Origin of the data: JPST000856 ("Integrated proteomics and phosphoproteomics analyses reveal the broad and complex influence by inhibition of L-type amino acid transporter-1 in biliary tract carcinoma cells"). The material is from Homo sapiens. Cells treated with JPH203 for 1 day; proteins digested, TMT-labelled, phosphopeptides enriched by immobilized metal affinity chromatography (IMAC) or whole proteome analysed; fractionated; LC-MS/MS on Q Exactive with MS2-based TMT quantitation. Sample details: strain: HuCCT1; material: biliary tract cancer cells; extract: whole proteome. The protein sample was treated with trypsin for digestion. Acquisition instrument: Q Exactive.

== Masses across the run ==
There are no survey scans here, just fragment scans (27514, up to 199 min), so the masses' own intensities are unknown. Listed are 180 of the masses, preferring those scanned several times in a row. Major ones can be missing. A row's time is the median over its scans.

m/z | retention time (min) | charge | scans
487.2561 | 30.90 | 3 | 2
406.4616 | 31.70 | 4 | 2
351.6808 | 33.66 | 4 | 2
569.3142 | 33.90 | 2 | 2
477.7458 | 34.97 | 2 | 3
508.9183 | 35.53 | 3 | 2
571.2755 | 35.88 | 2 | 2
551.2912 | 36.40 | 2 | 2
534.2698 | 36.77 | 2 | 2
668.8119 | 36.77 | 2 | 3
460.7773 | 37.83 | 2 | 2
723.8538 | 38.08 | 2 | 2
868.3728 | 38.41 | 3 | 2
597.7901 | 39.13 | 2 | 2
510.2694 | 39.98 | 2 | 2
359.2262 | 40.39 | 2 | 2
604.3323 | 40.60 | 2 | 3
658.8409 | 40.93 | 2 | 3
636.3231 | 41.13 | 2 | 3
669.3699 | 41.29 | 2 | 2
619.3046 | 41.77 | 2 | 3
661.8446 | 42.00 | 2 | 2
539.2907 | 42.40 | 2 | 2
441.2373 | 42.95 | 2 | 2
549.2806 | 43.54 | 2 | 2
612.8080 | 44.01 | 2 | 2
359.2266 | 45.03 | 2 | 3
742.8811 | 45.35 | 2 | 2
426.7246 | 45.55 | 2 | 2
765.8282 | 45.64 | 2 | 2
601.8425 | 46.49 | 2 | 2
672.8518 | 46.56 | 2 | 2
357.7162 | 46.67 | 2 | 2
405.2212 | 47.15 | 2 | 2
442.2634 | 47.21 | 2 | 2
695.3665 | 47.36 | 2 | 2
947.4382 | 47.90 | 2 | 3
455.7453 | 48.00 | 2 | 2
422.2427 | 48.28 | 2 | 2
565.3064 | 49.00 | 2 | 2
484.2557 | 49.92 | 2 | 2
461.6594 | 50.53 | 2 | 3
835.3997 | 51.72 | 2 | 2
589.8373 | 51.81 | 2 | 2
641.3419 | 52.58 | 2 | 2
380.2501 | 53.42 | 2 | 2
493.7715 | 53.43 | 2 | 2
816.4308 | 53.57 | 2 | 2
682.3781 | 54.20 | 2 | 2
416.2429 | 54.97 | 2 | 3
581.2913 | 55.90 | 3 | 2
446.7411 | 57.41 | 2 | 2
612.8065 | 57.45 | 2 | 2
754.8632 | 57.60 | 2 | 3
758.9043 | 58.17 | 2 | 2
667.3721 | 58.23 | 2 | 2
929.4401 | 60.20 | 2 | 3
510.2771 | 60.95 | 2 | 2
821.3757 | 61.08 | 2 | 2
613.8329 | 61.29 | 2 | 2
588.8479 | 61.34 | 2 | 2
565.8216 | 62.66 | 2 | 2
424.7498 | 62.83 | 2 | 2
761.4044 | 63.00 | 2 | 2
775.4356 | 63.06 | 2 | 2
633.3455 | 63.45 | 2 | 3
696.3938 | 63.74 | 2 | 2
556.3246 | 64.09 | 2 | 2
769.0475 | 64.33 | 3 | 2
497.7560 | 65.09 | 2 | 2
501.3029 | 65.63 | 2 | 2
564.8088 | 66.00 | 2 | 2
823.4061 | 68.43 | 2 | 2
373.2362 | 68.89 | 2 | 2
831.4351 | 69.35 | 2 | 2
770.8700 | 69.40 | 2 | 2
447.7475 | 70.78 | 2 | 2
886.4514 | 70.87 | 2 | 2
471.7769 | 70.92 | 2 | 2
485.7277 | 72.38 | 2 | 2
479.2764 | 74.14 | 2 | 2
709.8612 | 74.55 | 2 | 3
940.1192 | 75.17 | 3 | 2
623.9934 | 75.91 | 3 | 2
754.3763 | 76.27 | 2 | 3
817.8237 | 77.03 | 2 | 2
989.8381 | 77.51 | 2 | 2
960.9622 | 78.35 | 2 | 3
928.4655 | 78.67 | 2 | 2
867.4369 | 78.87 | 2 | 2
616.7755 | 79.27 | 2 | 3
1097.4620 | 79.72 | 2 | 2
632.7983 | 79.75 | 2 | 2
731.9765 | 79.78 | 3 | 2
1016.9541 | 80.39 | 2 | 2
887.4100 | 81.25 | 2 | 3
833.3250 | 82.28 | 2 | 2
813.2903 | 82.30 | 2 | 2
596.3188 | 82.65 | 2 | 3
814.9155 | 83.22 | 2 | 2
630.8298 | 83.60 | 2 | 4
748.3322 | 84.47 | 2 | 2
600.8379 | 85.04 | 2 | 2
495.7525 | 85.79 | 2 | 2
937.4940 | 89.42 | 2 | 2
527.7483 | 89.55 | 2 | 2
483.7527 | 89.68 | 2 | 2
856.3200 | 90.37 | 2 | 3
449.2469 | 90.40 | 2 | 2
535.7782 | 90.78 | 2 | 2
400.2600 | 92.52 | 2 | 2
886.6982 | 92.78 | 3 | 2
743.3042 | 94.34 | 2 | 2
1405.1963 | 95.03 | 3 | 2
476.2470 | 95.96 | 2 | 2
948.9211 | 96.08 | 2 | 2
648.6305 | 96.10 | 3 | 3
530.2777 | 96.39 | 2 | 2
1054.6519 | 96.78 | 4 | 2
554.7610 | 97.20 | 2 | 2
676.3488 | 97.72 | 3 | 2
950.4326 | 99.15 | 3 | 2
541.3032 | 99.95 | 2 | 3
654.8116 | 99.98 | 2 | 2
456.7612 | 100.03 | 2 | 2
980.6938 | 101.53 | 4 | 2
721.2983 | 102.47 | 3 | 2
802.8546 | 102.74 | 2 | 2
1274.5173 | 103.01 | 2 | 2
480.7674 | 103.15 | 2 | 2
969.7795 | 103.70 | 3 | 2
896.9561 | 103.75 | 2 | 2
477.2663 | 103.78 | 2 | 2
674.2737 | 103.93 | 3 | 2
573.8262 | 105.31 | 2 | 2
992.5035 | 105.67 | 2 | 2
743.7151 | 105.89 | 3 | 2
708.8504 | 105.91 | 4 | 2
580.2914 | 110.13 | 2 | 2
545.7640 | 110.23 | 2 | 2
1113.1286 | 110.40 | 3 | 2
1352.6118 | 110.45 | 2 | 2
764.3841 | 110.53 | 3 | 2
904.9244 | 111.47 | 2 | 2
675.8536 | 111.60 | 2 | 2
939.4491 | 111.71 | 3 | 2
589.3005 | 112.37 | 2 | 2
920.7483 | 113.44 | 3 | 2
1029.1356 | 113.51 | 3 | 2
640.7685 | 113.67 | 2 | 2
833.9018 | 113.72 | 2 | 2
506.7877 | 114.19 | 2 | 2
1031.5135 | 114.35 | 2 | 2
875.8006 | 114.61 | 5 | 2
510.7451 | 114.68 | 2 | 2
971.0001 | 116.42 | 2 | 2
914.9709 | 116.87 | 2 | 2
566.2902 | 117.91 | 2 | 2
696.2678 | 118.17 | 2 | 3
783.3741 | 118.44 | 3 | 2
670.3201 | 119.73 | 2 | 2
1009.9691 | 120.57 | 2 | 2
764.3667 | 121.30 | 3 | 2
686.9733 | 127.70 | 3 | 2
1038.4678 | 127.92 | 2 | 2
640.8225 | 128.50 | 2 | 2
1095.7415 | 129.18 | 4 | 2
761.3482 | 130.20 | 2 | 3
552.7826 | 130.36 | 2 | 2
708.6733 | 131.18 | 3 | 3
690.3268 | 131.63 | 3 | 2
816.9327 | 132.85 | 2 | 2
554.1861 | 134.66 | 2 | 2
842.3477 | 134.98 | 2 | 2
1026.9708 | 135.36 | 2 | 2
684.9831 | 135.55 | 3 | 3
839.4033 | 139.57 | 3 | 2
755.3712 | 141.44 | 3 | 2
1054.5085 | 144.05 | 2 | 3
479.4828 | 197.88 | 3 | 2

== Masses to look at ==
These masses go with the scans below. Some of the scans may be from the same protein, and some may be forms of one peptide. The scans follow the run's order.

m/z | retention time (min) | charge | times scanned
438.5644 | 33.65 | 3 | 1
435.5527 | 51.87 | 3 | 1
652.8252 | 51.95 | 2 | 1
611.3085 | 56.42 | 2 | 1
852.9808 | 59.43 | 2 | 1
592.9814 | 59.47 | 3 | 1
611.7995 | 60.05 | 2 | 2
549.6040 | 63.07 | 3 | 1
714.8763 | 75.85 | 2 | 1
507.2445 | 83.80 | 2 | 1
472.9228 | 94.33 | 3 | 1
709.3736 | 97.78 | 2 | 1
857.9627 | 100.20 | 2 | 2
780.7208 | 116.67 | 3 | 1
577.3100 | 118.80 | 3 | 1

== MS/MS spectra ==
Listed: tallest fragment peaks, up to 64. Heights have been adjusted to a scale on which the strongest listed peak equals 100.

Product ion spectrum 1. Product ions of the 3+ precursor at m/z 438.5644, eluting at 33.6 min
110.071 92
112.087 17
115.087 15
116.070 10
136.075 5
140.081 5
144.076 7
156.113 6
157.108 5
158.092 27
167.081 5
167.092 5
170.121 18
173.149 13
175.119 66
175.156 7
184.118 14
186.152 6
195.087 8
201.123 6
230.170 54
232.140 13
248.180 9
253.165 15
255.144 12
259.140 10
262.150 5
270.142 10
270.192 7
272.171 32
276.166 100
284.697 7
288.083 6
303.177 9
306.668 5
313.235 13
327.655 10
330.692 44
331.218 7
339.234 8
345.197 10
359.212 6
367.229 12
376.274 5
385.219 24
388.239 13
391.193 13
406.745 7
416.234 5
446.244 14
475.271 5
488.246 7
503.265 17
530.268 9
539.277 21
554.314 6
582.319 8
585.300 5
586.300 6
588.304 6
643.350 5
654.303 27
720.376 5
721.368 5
Fragment assignments: 276.17 -> y2 | 110.07 -> immonium H | 175.12 -> y1 | 230.17 -> whole tag | 330.69 -> y5++ | 654.30 -> b4 | 158.09 -> y1-NH3 | 385.22 -> internal DLR | 539.28 -> b3 | 112.09 -> immonium R-NH3 | 184.12 -> b1++ | 391.19 -> y3 | 367.23 -> b1 | 327.66 -> b4++ | 259.14 -> y2-NH3 | 270.14 -> b3++ | 530.27 -> y4-NH3 | 339.23 -> a1 | 270.19 -> internal LR | 288.08 -> internal GDD | 643.35 -> y5-NH3 | 157.11 -> y1-H2O
Putative peptide: [+229.1629]-HGDDLRN[+0.9840]TR (0.98)
From: Keratin, type II cytoskeletal 7 (KRT7, P08729) (or a close relative)

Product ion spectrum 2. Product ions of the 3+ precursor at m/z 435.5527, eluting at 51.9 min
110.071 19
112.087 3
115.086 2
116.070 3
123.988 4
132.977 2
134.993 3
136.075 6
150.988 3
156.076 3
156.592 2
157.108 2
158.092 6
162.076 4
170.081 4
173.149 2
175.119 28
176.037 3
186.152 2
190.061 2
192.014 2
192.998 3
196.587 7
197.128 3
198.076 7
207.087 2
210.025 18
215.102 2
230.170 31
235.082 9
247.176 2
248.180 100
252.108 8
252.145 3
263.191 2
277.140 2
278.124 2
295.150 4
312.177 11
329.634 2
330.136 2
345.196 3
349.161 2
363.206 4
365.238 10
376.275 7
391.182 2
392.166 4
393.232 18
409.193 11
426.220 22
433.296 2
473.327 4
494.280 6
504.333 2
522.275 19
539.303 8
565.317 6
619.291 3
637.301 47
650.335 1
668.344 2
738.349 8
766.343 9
Fragment assignments: 637.30 -> b3 | 230.17 -> whole tag | 175.12 -> y1 | 426.22 -> y3 | 110.07 -> immonium H | 522.28 -> b2 | 393.23 -> b1 | 409.19 -> y3-NH3 | 312.18 -> y2 | 365.24 -> a1 | 766.34 -> b4 | 539.30 -> y4 | 252.11 -> internal NH | 738.35 -> a4 | 136.08 -> immonium Y | 494.28 -> a2 | 158.09 -> y1-NH3 | 295.15 -> y2-NH3 | 619.29 -> b3-H2O | 112.09 -> immonium R-NH3 | 156.59 -> y2++ | 668.34 -> y5 | 157.11 -> y1-H2O | 650.34 -> y5-H2O
Putative peptide: [+229.1629]-YEDEINHR (0.99)
From: Keratin, type II cytoskeletal 7 (KRT7, P08729) (or a close relative)

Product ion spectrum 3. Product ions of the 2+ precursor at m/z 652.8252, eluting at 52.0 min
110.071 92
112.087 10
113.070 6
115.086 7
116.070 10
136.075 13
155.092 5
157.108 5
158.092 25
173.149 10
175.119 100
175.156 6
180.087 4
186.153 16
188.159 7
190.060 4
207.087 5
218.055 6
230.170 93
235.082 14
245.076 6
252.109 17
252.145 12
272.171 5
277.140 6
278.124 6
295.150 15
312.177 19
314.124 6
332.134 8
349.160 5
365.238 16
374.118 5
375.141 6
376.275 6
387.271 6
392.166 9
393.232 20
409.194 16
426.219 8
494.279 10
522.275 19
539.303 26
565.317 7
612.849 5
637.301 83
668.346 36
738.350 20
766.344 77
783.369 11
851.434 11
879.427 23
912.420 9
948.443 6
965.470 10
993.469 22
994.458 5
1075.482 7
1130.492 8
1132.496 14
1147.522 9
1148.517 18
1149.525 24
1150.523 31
Same neutral mass as scan 2, in a different charge state and at about the same time. Recurring here: that scan's b2, b3, b4, y1, y2, y3, y4 and y5.
Fragment assignments: 175.12 -> y1 | 230.17 -> whole tag | 110.07 -> immonium H | 637.30 -> b3 | 766.34 -> b4 | 668.35 -> y5 | 539.30 -> y4 | 158.09 -> y1-NH3 | 879.43 -> b5 | 993.47 -> b6 | 393.23 -> b1 | 738.35 -> a4 | 522.28 -> b2 | 312.18 -> y2 | 252.11 -> internal NH | 409.19 -> y3-NH3 | 365.24 -> a1 | 295.15 -> y2-NH3 | 136.08 -> immonium Y | 851.43 -> a5 | 783.37 -> y6 | 494.28 -> a2 | 112.09 -> immonium R-NH3 | 965.47 -> a6 | 912.42 -> y7 | 426.22 -> y3 | 245.08 -> internal ED | 374.12 -> internal EDE | 157.11 -> y1-H2O
Putative peptide: [+229.1629]-YEDEINHR (0.99)
From: Keratin, type II cytoskeletal 7 (KRT7, P08729) (or a close relative)

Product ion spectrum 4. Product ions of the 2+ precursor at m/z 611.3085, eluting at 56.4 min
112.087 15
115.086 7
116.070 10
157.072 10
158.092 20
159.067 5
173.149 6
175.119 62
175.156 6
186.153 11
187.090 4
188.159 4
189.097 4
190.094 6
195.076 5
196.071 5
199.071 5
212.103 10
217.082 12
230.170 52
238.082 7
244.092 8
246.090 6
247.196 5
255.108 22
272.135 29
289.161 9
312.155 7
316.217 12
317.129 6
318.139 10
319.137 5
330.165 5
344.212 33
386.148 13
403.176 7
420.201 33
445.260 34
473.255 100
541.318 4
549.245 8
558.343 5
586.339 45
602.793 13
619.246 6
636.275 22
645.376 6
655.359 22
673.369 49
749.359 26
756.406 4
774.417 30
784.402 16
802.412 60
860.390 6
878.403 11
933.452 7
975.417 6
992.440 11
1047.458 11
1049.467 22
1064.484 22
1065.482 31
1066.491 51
Fragment assignments: 473.26 -> b2 | 175.12 -> y1 | 802.41 -> b5 | 230.17 -> whole tag | 673.37 -> b4 | 586.34 -> b3 | 445.26 -> a2 | 420.20 -> y3 | 344.21 -> b1 | 774.42 -> a5 | 272.14 -> y2-NH3 | 749.36 -> y6 | 655.36 -> b4-H2O | 636.28 -> y5 | 158.09 -> y1-NH3 | 784.40 -> b5-H2O | 112.09 -> immonium R-NH3 | 602.79 -> precursor-NH3++ | 217.08 -> internal SE | 316.22 -> a1 | 878.40 -> y7 | 289.16 -> y2 | 549.25 -> y4 | 312.16 -> internal EIS-H2O | 933.45 -> b6 | 403.18 -> y3-NH3 | 246.09 -> internal MN | 860.39 -> y7-H2O | 619.25 -> y5-NH3 | 645.38 -> a4 | 199.07 -> internal SE-H2O | 330.17 -> internal EIS | 558.34 -> a3
Putative peptide: [+229.1629]-NEISEMNR (0.99)
From: Keratin, type II cytoskeletal 7 (KRT7, P08729) (or a close relative)

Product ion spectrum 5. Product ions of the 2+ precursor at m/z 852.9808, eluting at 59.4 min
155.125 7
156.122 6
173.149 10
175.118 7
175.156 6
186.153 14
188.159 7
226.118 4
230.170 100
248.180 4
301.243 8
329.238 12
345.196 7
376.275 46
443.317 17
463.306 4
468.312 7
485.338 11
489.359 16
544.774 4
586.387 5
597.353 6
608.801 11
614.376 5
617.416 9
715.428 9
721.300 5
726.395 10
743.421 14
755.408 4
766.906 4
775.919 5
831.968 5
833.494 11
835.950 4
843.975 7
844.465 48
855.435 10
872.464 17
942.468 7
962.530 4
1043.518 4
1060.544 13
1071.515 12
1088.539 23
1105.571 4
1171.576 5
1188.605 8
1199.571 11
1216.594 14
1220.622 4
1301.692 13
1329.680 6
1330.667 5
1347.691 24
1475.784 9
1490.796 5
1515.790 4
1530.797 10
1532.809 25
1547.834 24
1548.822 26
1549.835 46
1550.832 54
Fragment assignments: 230.17 -> whole tag | 844.47 -> precursor-NH3++ | 376.28 -> y1 | 1088.54 -> b7 | 872.46 -> b5 | 489.36 -> y2 | 743.42 -> b4 | 1216.59 -> b8 | 1301.69 -> a9 | 1060.54 -> a7 | 329.24 -> b1 | 1071.52 -> b7-NH3 | 1199.57 -> b8-NH3 | 833.49 -> y5 | 608.80 -> b8++ | 485.34 -> b2 | 726.40 -> b4-NH3 | 855.44 -> b5-NH3 | 715.43 -> a4 | 617.42 -> y3 | 301.24 -> a1 | 1188.61 -> a8 | 468.31 -> b2-NH3 | 843.98 -> precursor-H2O++ | 942.47 -> b6-NH3 | 597.35 -> b3-NH3 | 1329.68 -> b9 | 586.39 -> a3 | 614.38 -> b3 | 962.53 -> y6 | 1220.62 -> y8 | 544.77 -> b7++
Putative peptide: [+229.1629]-VRQ[+0.9840]EESEQIK[+229.1629] (0.99)
From: Keratin, type II cytoskeletal 7 (KRT7, P08729) (or a close relative)

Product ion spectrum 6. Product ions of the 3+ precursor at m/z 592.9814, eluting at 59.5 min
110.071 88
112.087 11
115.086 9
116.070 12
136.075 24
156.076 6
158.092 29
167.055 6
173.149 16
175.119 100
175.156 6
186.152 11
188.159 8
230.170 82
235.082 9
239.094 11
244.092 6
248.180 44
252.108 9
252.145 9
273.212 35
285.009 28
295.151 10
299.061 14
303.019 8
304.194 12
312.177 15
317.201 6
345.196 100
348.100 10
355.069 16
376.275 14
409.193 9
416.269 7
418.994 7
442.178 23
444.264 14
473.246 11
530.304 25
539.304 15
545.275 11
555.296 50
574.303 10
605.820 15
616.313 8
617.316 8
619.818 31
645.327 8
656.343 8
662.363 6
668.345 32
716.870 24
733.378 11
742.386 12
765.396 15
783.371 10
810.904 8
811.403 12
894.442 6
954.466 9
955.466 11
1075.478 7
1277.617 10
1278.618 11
Against scan 2, this peptide measures about 472.29 Da heavier. Shared peaks include scan 2's y1, y2, y4 and y5.
Fragment assignments: 345.20 -> b1 | 175.12 -> y1 | 110.07 -> immonium H | 230.17 -> whole tag | 555.30 -> b5++ | 668.35 -> y5 | 619.82 -> b6++ | 158.09 -> y1-NH3 | 136.08 -> immonium Y | 716.87 -> y9++ | 539.30 -> y4 | 312.18 -> y2 | 765.40 -> internal K[+229.1629]YED | 733.38 -> b8++ | 112.09 -> immonium R-NH3 | 295.15 -> y2-NH3 | 783.37 -> y6 | 409.19 -> y3-NH3 | 252.11 -> internal NH | 1075.48 -> y8 | 317.20 -> a1
Putative peptide: [+229.1629]-N[+0.9840]K[+229.1629]YEDEINHR (0.99)
From: Keratin, type II cytoskeletal 7 (KRT7, P08729) (or a close relative)

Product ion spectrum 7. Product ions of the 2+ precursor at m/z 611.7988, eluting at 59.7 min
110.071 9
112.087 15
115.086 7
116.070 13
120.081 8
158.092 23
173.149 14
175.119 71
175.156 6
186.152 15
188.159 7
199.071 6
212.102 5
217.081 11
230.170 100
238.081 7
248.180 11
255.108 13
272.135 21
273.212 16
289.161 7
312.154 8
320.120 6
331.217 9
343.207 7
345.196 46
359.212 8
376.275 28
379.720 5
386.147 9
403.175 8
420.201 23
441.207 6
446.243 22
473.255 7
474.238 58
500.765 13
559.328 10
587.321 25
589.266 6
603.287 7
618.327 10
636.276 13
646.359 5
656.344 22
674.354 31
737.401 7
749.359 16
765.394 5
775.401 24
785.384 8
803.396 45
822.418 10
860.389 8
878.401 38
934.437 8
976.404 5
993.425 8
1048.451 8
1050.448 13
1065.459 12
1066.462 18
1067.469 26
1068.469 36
Compared with scan 4, the neutral mass is about 0.98 Da heavier. The peaks in common include that scan's y1, y2, y3, y5, y6 and y7. Shifted by that mass: that scan's b1 to 345.20, b2 to 474.24, b3 to 587.32, b4 to 674.35, b5 to 803.40.
Fragment assignments: 230.17 -> whole tag | 175.12 -> y1 | 474.24 -> b2 | 345.20 -> b1 | 803.40 -> b5 | 878.40 -> y7 | 674.35 -> b4 | 587.32 -> b3 | 775.40 -> a5 | 420.20 -> y3 | 158.09 -> y1-NH3 | 446.24 -> a2 | 656.34 -> b4-H2O | 272.14 -> y2-NH3 | 749.36 -> y6 | 112.09 -> immonium R-NH3 | 636.28 -> y5 | 217.08 -> internal SE | 559.33 -> a3 | 785.38 -> b5-H2O | 403.18 -> y3-NH3 | 860.39 -> y7-H2O | 934.44 -> b6 | 289.16 -> y2 | 603.29 -> precursor-NH3++ | 199.07 -> internal SE-H2O | 646.36 -> a4
Putative peptide: [+229.1629]-N[+0.9840]EISEMNR (0.99)
From: Keratin, type II cytoskeletal 7 (KRT7, P08729) (or a close relative)

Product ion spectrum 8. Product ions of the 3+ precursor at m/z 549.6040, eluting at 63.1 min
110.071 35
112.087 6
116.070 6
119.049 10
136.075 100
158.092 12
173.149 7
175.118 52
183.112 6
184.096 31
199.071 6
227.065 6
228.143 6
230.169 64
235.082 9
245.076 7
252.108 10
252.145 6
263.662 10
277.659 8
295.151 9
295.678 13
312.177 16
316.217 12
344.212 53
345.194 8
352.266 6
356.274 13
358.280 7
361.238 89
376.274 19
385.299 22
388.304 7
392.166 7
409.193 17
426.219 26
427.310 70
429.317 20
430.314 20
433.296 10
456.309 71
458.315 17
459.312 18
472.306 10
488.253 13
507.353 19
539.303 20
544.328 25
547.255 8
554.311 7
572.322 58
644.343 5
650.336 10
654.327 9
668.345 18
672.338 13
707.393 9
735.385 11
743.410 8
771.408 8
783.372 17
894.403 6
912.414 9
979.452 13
Compared with scan 6, the neutral mass is about 130.13 Da lighter. Shared peaks include that scan's y1, y2, y4, y5 and y6.
Fragment assignments: 136.08 -> immonium Y | 230.17 -> whole tag | 572.32 -> b2 | 344.21 -> b1 | 175.12 -> y1 | 110.07 -> immonium H | 426.22 -> y3 | 544.33 -> a2 | 539.30 -> y4 | 668.35 -> y5 | 783.37 -> y6 | 409.19 -> y3-NH3 | 312.18 -> y2 | 979.45 -> b5 | 158.09 -> y1-NH3 | 316.22 -> a1 | 735.39 -> b3 | 252.11 -> internal NH | 650.34 -> y5-H2O | 912.41 -> y7 | 707.39 -> a3 | 295.15 -> y2-NH3 | 277.66 -> b2-H2O++ | 245.08 -> internal ED | 554.31 -> b2-H2O | 894.40 -> y7-H2O | 112.09 -> immonium R-NH3 | 227.07 -> internal ED-H2O
Putative peptide: [+229.1629]-NK[+100.0160]YEDEINHR (0.90)
From: Keratin, type II cytoskeletal 7 (KRT7, P08729) (or a close relative)

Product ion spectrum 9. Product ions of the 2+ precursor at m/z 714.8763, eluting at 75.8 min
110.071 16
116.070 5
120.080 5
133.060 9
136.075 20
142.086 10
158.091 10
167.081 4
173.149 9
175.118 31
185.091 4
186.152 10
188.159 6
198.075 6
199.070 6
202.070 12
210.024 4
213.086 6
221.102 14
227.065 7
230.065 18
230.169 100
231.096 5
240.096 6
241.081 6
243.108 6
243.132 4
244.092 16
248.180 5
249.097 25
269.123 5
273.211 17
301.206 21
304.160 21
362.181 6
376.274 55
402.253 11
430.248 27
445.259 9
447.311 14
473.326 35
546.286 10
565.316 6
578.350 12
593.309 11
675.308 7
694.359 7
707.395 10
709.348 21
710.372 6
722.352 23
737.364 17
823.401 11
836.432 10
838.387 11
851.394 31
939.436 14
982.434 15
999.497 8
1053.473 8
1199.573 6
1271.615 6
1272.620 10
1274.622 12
Fragment assignments: 230.17 -> whole tag | 376.27 -> y1 | 851.39 -> b5 | 430.25 -> b2 | 722.35 -> b4 | 301.21 -> b1 | 136.08 -> immonium Y | 273.21 -> a1 | 982.43 -> b6 | 447.31 -> y2 | 578.35 -> y3 | 402.25 -> a2 | 823.40 -> a5 | 593.31 -> b3 | 836.43 -> y5 | 707.40 -> y4 | 1053.47 -> b7 | 999.50 -> y6 | 694.36 -> a4 | 565.32 -> a3
Putative peptide: [+229.1629]-AQ[+0.9840]YEEMAK[+229.1629] (0.99)
From: Keratin, type II cytoskeletal 7 (KRT7, P08729) (or a close relative)

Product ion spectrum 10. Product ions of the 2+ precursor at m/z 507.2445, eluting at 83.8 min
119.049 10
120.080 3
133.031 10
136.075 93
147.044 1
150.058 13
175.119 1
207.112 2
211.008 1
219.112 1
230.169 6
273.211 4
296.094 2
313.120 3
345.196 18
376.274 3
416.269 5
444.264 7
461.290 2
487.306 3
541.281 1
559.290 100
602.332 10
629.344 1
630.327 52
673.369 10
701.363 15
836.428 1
Fragment assignments: 559.29 -> b3 | 136.08 -> immonium Y | 630.33 -> b4 | 345.20 -> b1 | 701.36 -> b5 | 150.06 -> y1 | 602.33 -> a4 | 673.37 -> a5 | 444.26 -> b2 | 230.17 -> whole tag | 416.27 -> a2 | 313.12 -> y2 | 541.28 -> b3-H2O
Putative peptide: [+229.1629]-DVDAAYM (0.99)
From: Keratin, type II cytoskeletal 7 (KRT7, P08729) (or a close relative)

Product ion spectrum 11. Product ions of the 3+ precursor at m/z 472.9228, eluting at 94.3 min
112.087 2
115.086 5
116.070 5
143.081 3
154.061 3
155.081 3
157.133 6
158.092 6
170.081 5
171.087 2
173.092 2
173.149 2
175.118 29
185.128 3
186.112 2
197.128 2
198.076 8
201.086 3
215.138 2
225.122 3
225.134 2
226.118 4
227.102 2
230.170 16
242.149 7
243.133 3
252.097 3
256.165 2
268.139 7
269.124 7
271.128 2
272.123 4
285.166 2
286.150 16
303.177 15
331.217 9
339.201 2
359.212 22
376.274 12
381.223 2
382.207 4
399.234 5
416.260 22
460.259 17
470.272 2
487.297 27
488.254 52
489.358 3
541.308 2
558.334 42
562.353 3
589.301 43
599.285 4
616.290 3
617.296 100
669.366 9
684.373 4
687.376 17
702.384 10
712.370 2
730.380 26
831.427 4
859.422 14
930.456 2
Fragment assignments: 617.30 -> b3 | 488.25 -> b2 | 589.30 -> a3 | 558.33 -> y5 | 175.12 -> y1 | 487.30 -> y4 | 730.38 -> b4 | 359.21 -> b1 | 416.26 -> y3 | 460.26 -> a2 | 687.38 -> y6 | 286.15 -> y2-NH3 | 230.17 -> whole tag | 303.18 -> y2 | 859.42 -> b5 | 702.38 -> a4 | 669.37 -> y6-H2O | 331.22 -> a1 | 242.15 -> internal LQ | 157.13 -> internal AL-CO | 158.09 -> y1-NH3 | 115.09 -> internal AA-CO | 399.23 -> y3-NH3 | 831.43 -> a5 | 272.12 -> internal EAA | 599.29 -> b3-H2O | 185.13 -> internal AL | 201.09 -> internal EA | 225.12 -> internal EL-H2O | 243.13 -> internal EL | 143.08 -> internal AA | 215.14 -> internal EL-CO | 112.09 -> immonium R-NH3 | 712.37 -> b4-H2O | 541.31 -> y5-NH3 | 470.27 -> y4-NH3 | 173.09 -> internal EA-CO | 930.46 -> b6 | 256.17 -> internal AAL | 285.17 -> y2-H2O
Putative peptide: [+229.1629]-Q[+0.9840]EELEAALQR (0.99)
From: Keratin, type II cytoskeletal 7 (KRT7, P08729) (or a close relative)

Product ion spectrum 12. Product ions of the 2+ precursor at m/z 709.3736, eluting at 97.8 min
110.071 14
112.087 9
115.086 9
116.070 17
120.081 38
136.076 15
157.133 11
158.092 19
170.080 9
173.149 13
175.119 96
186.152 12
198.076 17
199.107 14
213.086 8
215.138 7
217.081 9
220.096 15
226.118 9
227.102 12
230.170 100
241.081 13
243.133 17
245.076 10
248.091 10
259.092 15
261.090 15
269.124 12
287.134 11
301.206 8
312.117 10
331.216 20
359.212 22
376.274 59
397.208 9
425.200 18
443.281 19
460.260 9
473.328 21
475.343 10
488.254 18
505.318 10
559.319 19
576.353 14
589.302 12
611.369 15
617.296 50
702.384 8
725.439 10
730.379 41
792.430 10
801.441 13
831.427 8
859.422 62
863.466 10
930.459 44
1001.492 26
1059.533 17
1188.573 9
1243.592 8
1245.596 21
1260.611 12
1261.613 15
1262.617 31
Against scan 11, this peptide measures about 0.99 Da heavier. Shared peaks include that scan's b1, b2, b3, b4, b5, b6 and y1. Moved by the same mass: scan 11's y5 to 559.32.
Fragment assignments: 230.17 -> whole tag | 175.12 -> y1 | 859.42 -> b5 | 617.30 -> b3 | 930.46 -> b6 | 730.38 -> b4 | 1001.49 -> b7 | 359.21 -> b1 | 331.22 -> a1 | 158.09 -> y1-NH3 | 559.32 -> y5 | 488.25 -> b2 | 1059.53 -> y9 | 801.44 -> y7 | 589.30 -> a3 | 287.13 -> y2-NH3 | 460.26 -> a2 | 112.09 -> immonium R-NH3 | 702.38 -> a4 | 831.43 -> a5
Putative peptide: [+229.1629]-Q[+0.9840]EELEAALQ[+0.9840]R (0.99)
From: Keratin, type II cytoskeletal 7 (KRT7, P08729) (or a close relative)

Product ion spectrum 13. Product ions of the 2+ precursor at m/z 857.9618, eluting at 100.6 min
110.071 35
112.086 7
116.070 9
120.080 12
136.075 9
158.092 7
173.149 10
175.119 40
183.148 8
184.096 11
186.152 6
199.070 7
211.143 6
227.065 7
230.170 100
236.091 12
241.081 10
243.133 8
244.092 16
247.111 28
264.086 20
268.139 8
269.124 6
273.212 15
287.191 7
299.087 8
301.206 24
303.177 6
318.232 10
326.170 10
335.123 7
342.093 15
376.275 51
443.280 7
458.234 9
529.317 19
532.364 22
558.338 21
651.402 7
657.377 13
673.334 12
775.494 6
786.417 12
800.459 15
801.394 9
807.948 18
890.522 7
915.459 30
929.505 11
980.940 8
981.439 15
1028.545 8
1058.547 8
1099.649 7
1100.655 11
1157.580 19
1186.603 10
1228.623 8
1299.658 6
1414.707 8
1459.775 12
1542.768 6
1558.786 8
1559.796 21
Against scan 11, this peptide measures about 298.16 Da heavier. The peaks in common include scan 11's y1, y2 and y5. Moved by the same mass: scan 11's b1 to 657.38 (b3 here), b2 to 786.42 (b4 here), b3 to 915.46 (b5 here), b4 to 1028.55 (b6 here), b5 to 1157.58 (b7 here).
Fragment assignments: 230.17 -> whole tag | 175.12 -> y1 | 915.46 -> b5 | 301.21 -> b1 | 558.34 -> y5 | 529.32 -> b2 | 1157.58 -> b7 | 273.21 -> a1 | 800.46 -> y7 | 657.38 -> b3 | 786.42 -> b4 | 929.51 -> y8 | 1186.60 -> y10 | 1228.62 -> b8 | 1414.71 -> y11 | 1028.55 -> b6 | 1058.55 -> y9 | 158.09 -> y1-NH3 | 112.09 -> immonium R-NH3 | 303.18 -> y2 | 1299.66 -> b9
Putative peptide: [+229.1629]-AK[+100.0160]QEELEAALQR (0.90)
From: Keratin, type II cytoskeletal 7 (KRT7, P08729) (or a close relative)

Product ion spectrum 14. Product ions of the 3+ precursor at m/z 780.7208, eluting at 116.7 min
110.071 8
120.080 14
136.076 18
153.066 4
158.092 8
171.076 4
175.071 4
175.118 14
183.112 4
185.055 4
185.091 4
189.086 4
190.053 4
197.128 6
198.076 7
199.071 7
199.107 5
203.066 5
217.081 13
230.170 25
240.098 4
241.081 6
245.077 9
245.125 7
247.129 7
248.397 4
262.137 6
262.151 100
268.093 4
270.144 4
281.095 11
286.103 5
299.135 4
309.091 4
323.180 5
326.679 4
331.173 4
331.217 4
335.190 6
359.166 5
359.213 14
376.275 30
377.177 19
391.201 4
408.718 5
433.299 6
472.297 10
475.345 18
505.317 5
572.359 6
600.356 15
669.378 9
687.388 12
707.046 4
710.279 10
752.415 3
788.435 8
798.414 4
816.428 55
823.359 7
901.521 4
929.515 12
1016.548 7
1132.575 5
Fragment assignments: 262.15 -> y2 | 816.43 -> b5 | 230.17 -> whole tag | 377.18 -> y3 | 600.36 -> b3 | 175.12 -> y1 | 359.21 -> b1 | 217.08 -> internal SQ[+0.9840] | 929.52 -> b6 | 687.39 -> b4 | 472.30 -> b2 | 710.28 -> y6 | 669.38 -> b4-H2O | 158.09 -> y1-NH3 | 788.44 -> a5 | 199.07 -> internal SQ[+0.9840]-H2O | 245.13 -> y2-NH3 | 823.36 -> y7 | 1016.55 -> b7 | 572.36 -> a3 | 359.17 -> y3-H2O | 203.07 -> internal SD | 798.41 -> b5-H2O | 175.07 -> internal SD-CO | 171.08 -> internal TS-H2O | 901.52 -> a6 | 331.22 -> a1 | 185.06 -> internal SD-H2O | 189.09 -> internal TS
Putative peptide: [+229.1629]-ELQSQ[+0.9840]ISDTSVVLSMDN[+0.9840]SR (0.99)
From: Keratin, type II cytoskeletal 7 (KRT7, P08729) (or a close relative)

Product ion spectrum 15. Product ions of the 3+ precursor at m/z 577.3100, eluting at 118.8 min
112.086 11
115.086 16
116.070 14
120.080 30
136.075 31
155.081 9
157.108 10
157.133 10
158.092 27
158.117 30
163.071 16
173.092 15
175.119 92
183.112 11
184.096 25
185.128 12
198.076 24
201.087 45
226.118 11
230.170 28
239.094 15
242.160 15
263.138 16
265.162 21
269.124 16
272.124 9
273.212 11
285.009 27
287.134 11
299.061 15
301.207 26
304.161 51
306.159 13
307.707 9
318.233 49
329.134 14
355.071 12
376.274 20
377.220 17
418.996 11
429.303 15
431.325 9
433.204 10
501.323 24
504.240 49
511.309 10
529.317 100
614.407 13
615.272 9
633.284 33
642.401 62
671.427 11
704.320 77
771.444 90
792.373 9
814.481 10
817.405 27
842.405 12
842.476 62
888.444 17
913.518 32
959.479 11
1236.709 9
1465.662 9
Fragment assignments: 529.32 -> b2 | 175.12 -> y1 | 771.44 -> b4 | 704.32 -> y6 | 842.48 -> b5 | 642.40 -> b3 | 304.16 -> y2 | 504.24 -> y4 | 201.09 -> internal EA | 633.28 -> y5 | 913.52 -> b6 | 230.17 -> whole tag | 817.41 -> y7 | 158.09 -> y1-NH3 | 301.21 -> b1 | 501.32 -> a2 | 265.16 -> b2++ | 377.22 -> b4-H2O++ | 888.44 -> y8 | 173.09 -> internal EA-CO | 614.41 -> a3 | 185.13 -> internal AI | 112.09 -> immonium R-NH3 | 959.48 -> y9 | 273.21 -> a1 | 287.13 -> y2-NH3 | 433.20 -> y3 | 157.13 -> internal AI-CO | 511.31 -> b2-H2O | 814.48 -> a5 | 157.11 -> y1-H2O | 615.27 -> y5-H2O | 272.12 -> internal EAA
Putative peptide: [+229.1629]-AK[+100.0160]LEAAIAEAEER (0.90)
From: Keratin, type II cytoskeletal 7 (KRT7, P08729) (or a close relative)

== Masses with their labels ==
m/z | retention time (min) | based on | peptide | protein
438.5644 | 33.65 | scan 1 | [+229.1629]-HGDDLRN[+0.9840]TR | KRT7 (or a close relative)
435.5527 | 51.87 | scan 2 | [+229.1629]-YEDEINHR | KRT7 (or a close relative)
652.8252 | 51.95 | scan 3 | [+229.1629]-YEDEINHR | KRT7 (or a close relative)
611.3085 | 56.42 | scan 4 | [+229.1629]-NEISEMNR | KRT7 (or a close relative)
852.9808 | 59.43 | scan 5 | [+229.1629]-VRQ[+0.9840]EESEQIK[+229.1629] | KRT7 (or a close relative)
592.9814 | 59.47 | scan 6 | [+229.1629]-N[+0.9840]K[+229.1629]YEDEINHR | KRT7 (or a close relative)
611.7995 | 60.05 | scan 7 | [+229.1629]-N[+0.9840]EISEMNR | KRT7 (or a close relative)
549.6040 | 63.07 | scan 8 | [+229.1629]-NK[+100.0160]YEDEINHR | KRT7 (or a close relative)
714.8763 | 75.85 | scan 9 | [+229.1629]-AQ[+0.9840]YEEMAK[+229.1629] | KRT7 (or a close relative)
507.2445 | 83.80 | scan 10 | [+229.1629]-DVDAAYM | KRT7 (or a close relative)
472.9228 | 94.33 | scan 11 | [+229.1629]-Q[+0.9840]EELEAALQR | KRT7 (or a close relative)
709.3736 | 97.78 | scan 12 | [+229.1629]-Q[+0.9840]EELEAALQ[+0.9840]R | KRT7 (or a close relative)
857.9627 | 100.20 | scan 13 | [+229.1629]-AK[+100.0160]QEELEAALQR | KRT7 (or a close relative)
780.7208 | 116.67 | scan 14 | [+229.1629]-ELQSQ[+0.9840]ISDTSVVLSMDN[+0.9840]SR | KRT7 (or a close relative)
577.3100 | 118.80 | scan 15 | [+229.1629]-AK[+100.0160]LEAAIAEAEER | KRT7 (or a close relative)

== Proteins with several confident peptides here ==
- Scans 1, 2, 3, 4, 5, 6, 7, 8, 9, 10, 11, 12, 13, 14 and 15: 11 peptides of Keratin, type II cytoskeletal 7 (KRT7, P08729). These scans cover residues 87-96, 178-187, 200-206, 235-253, 266-273, 297-313, 330-342 and 352-363 of its 469 residues. 2 of the peptides could also come from a close relative.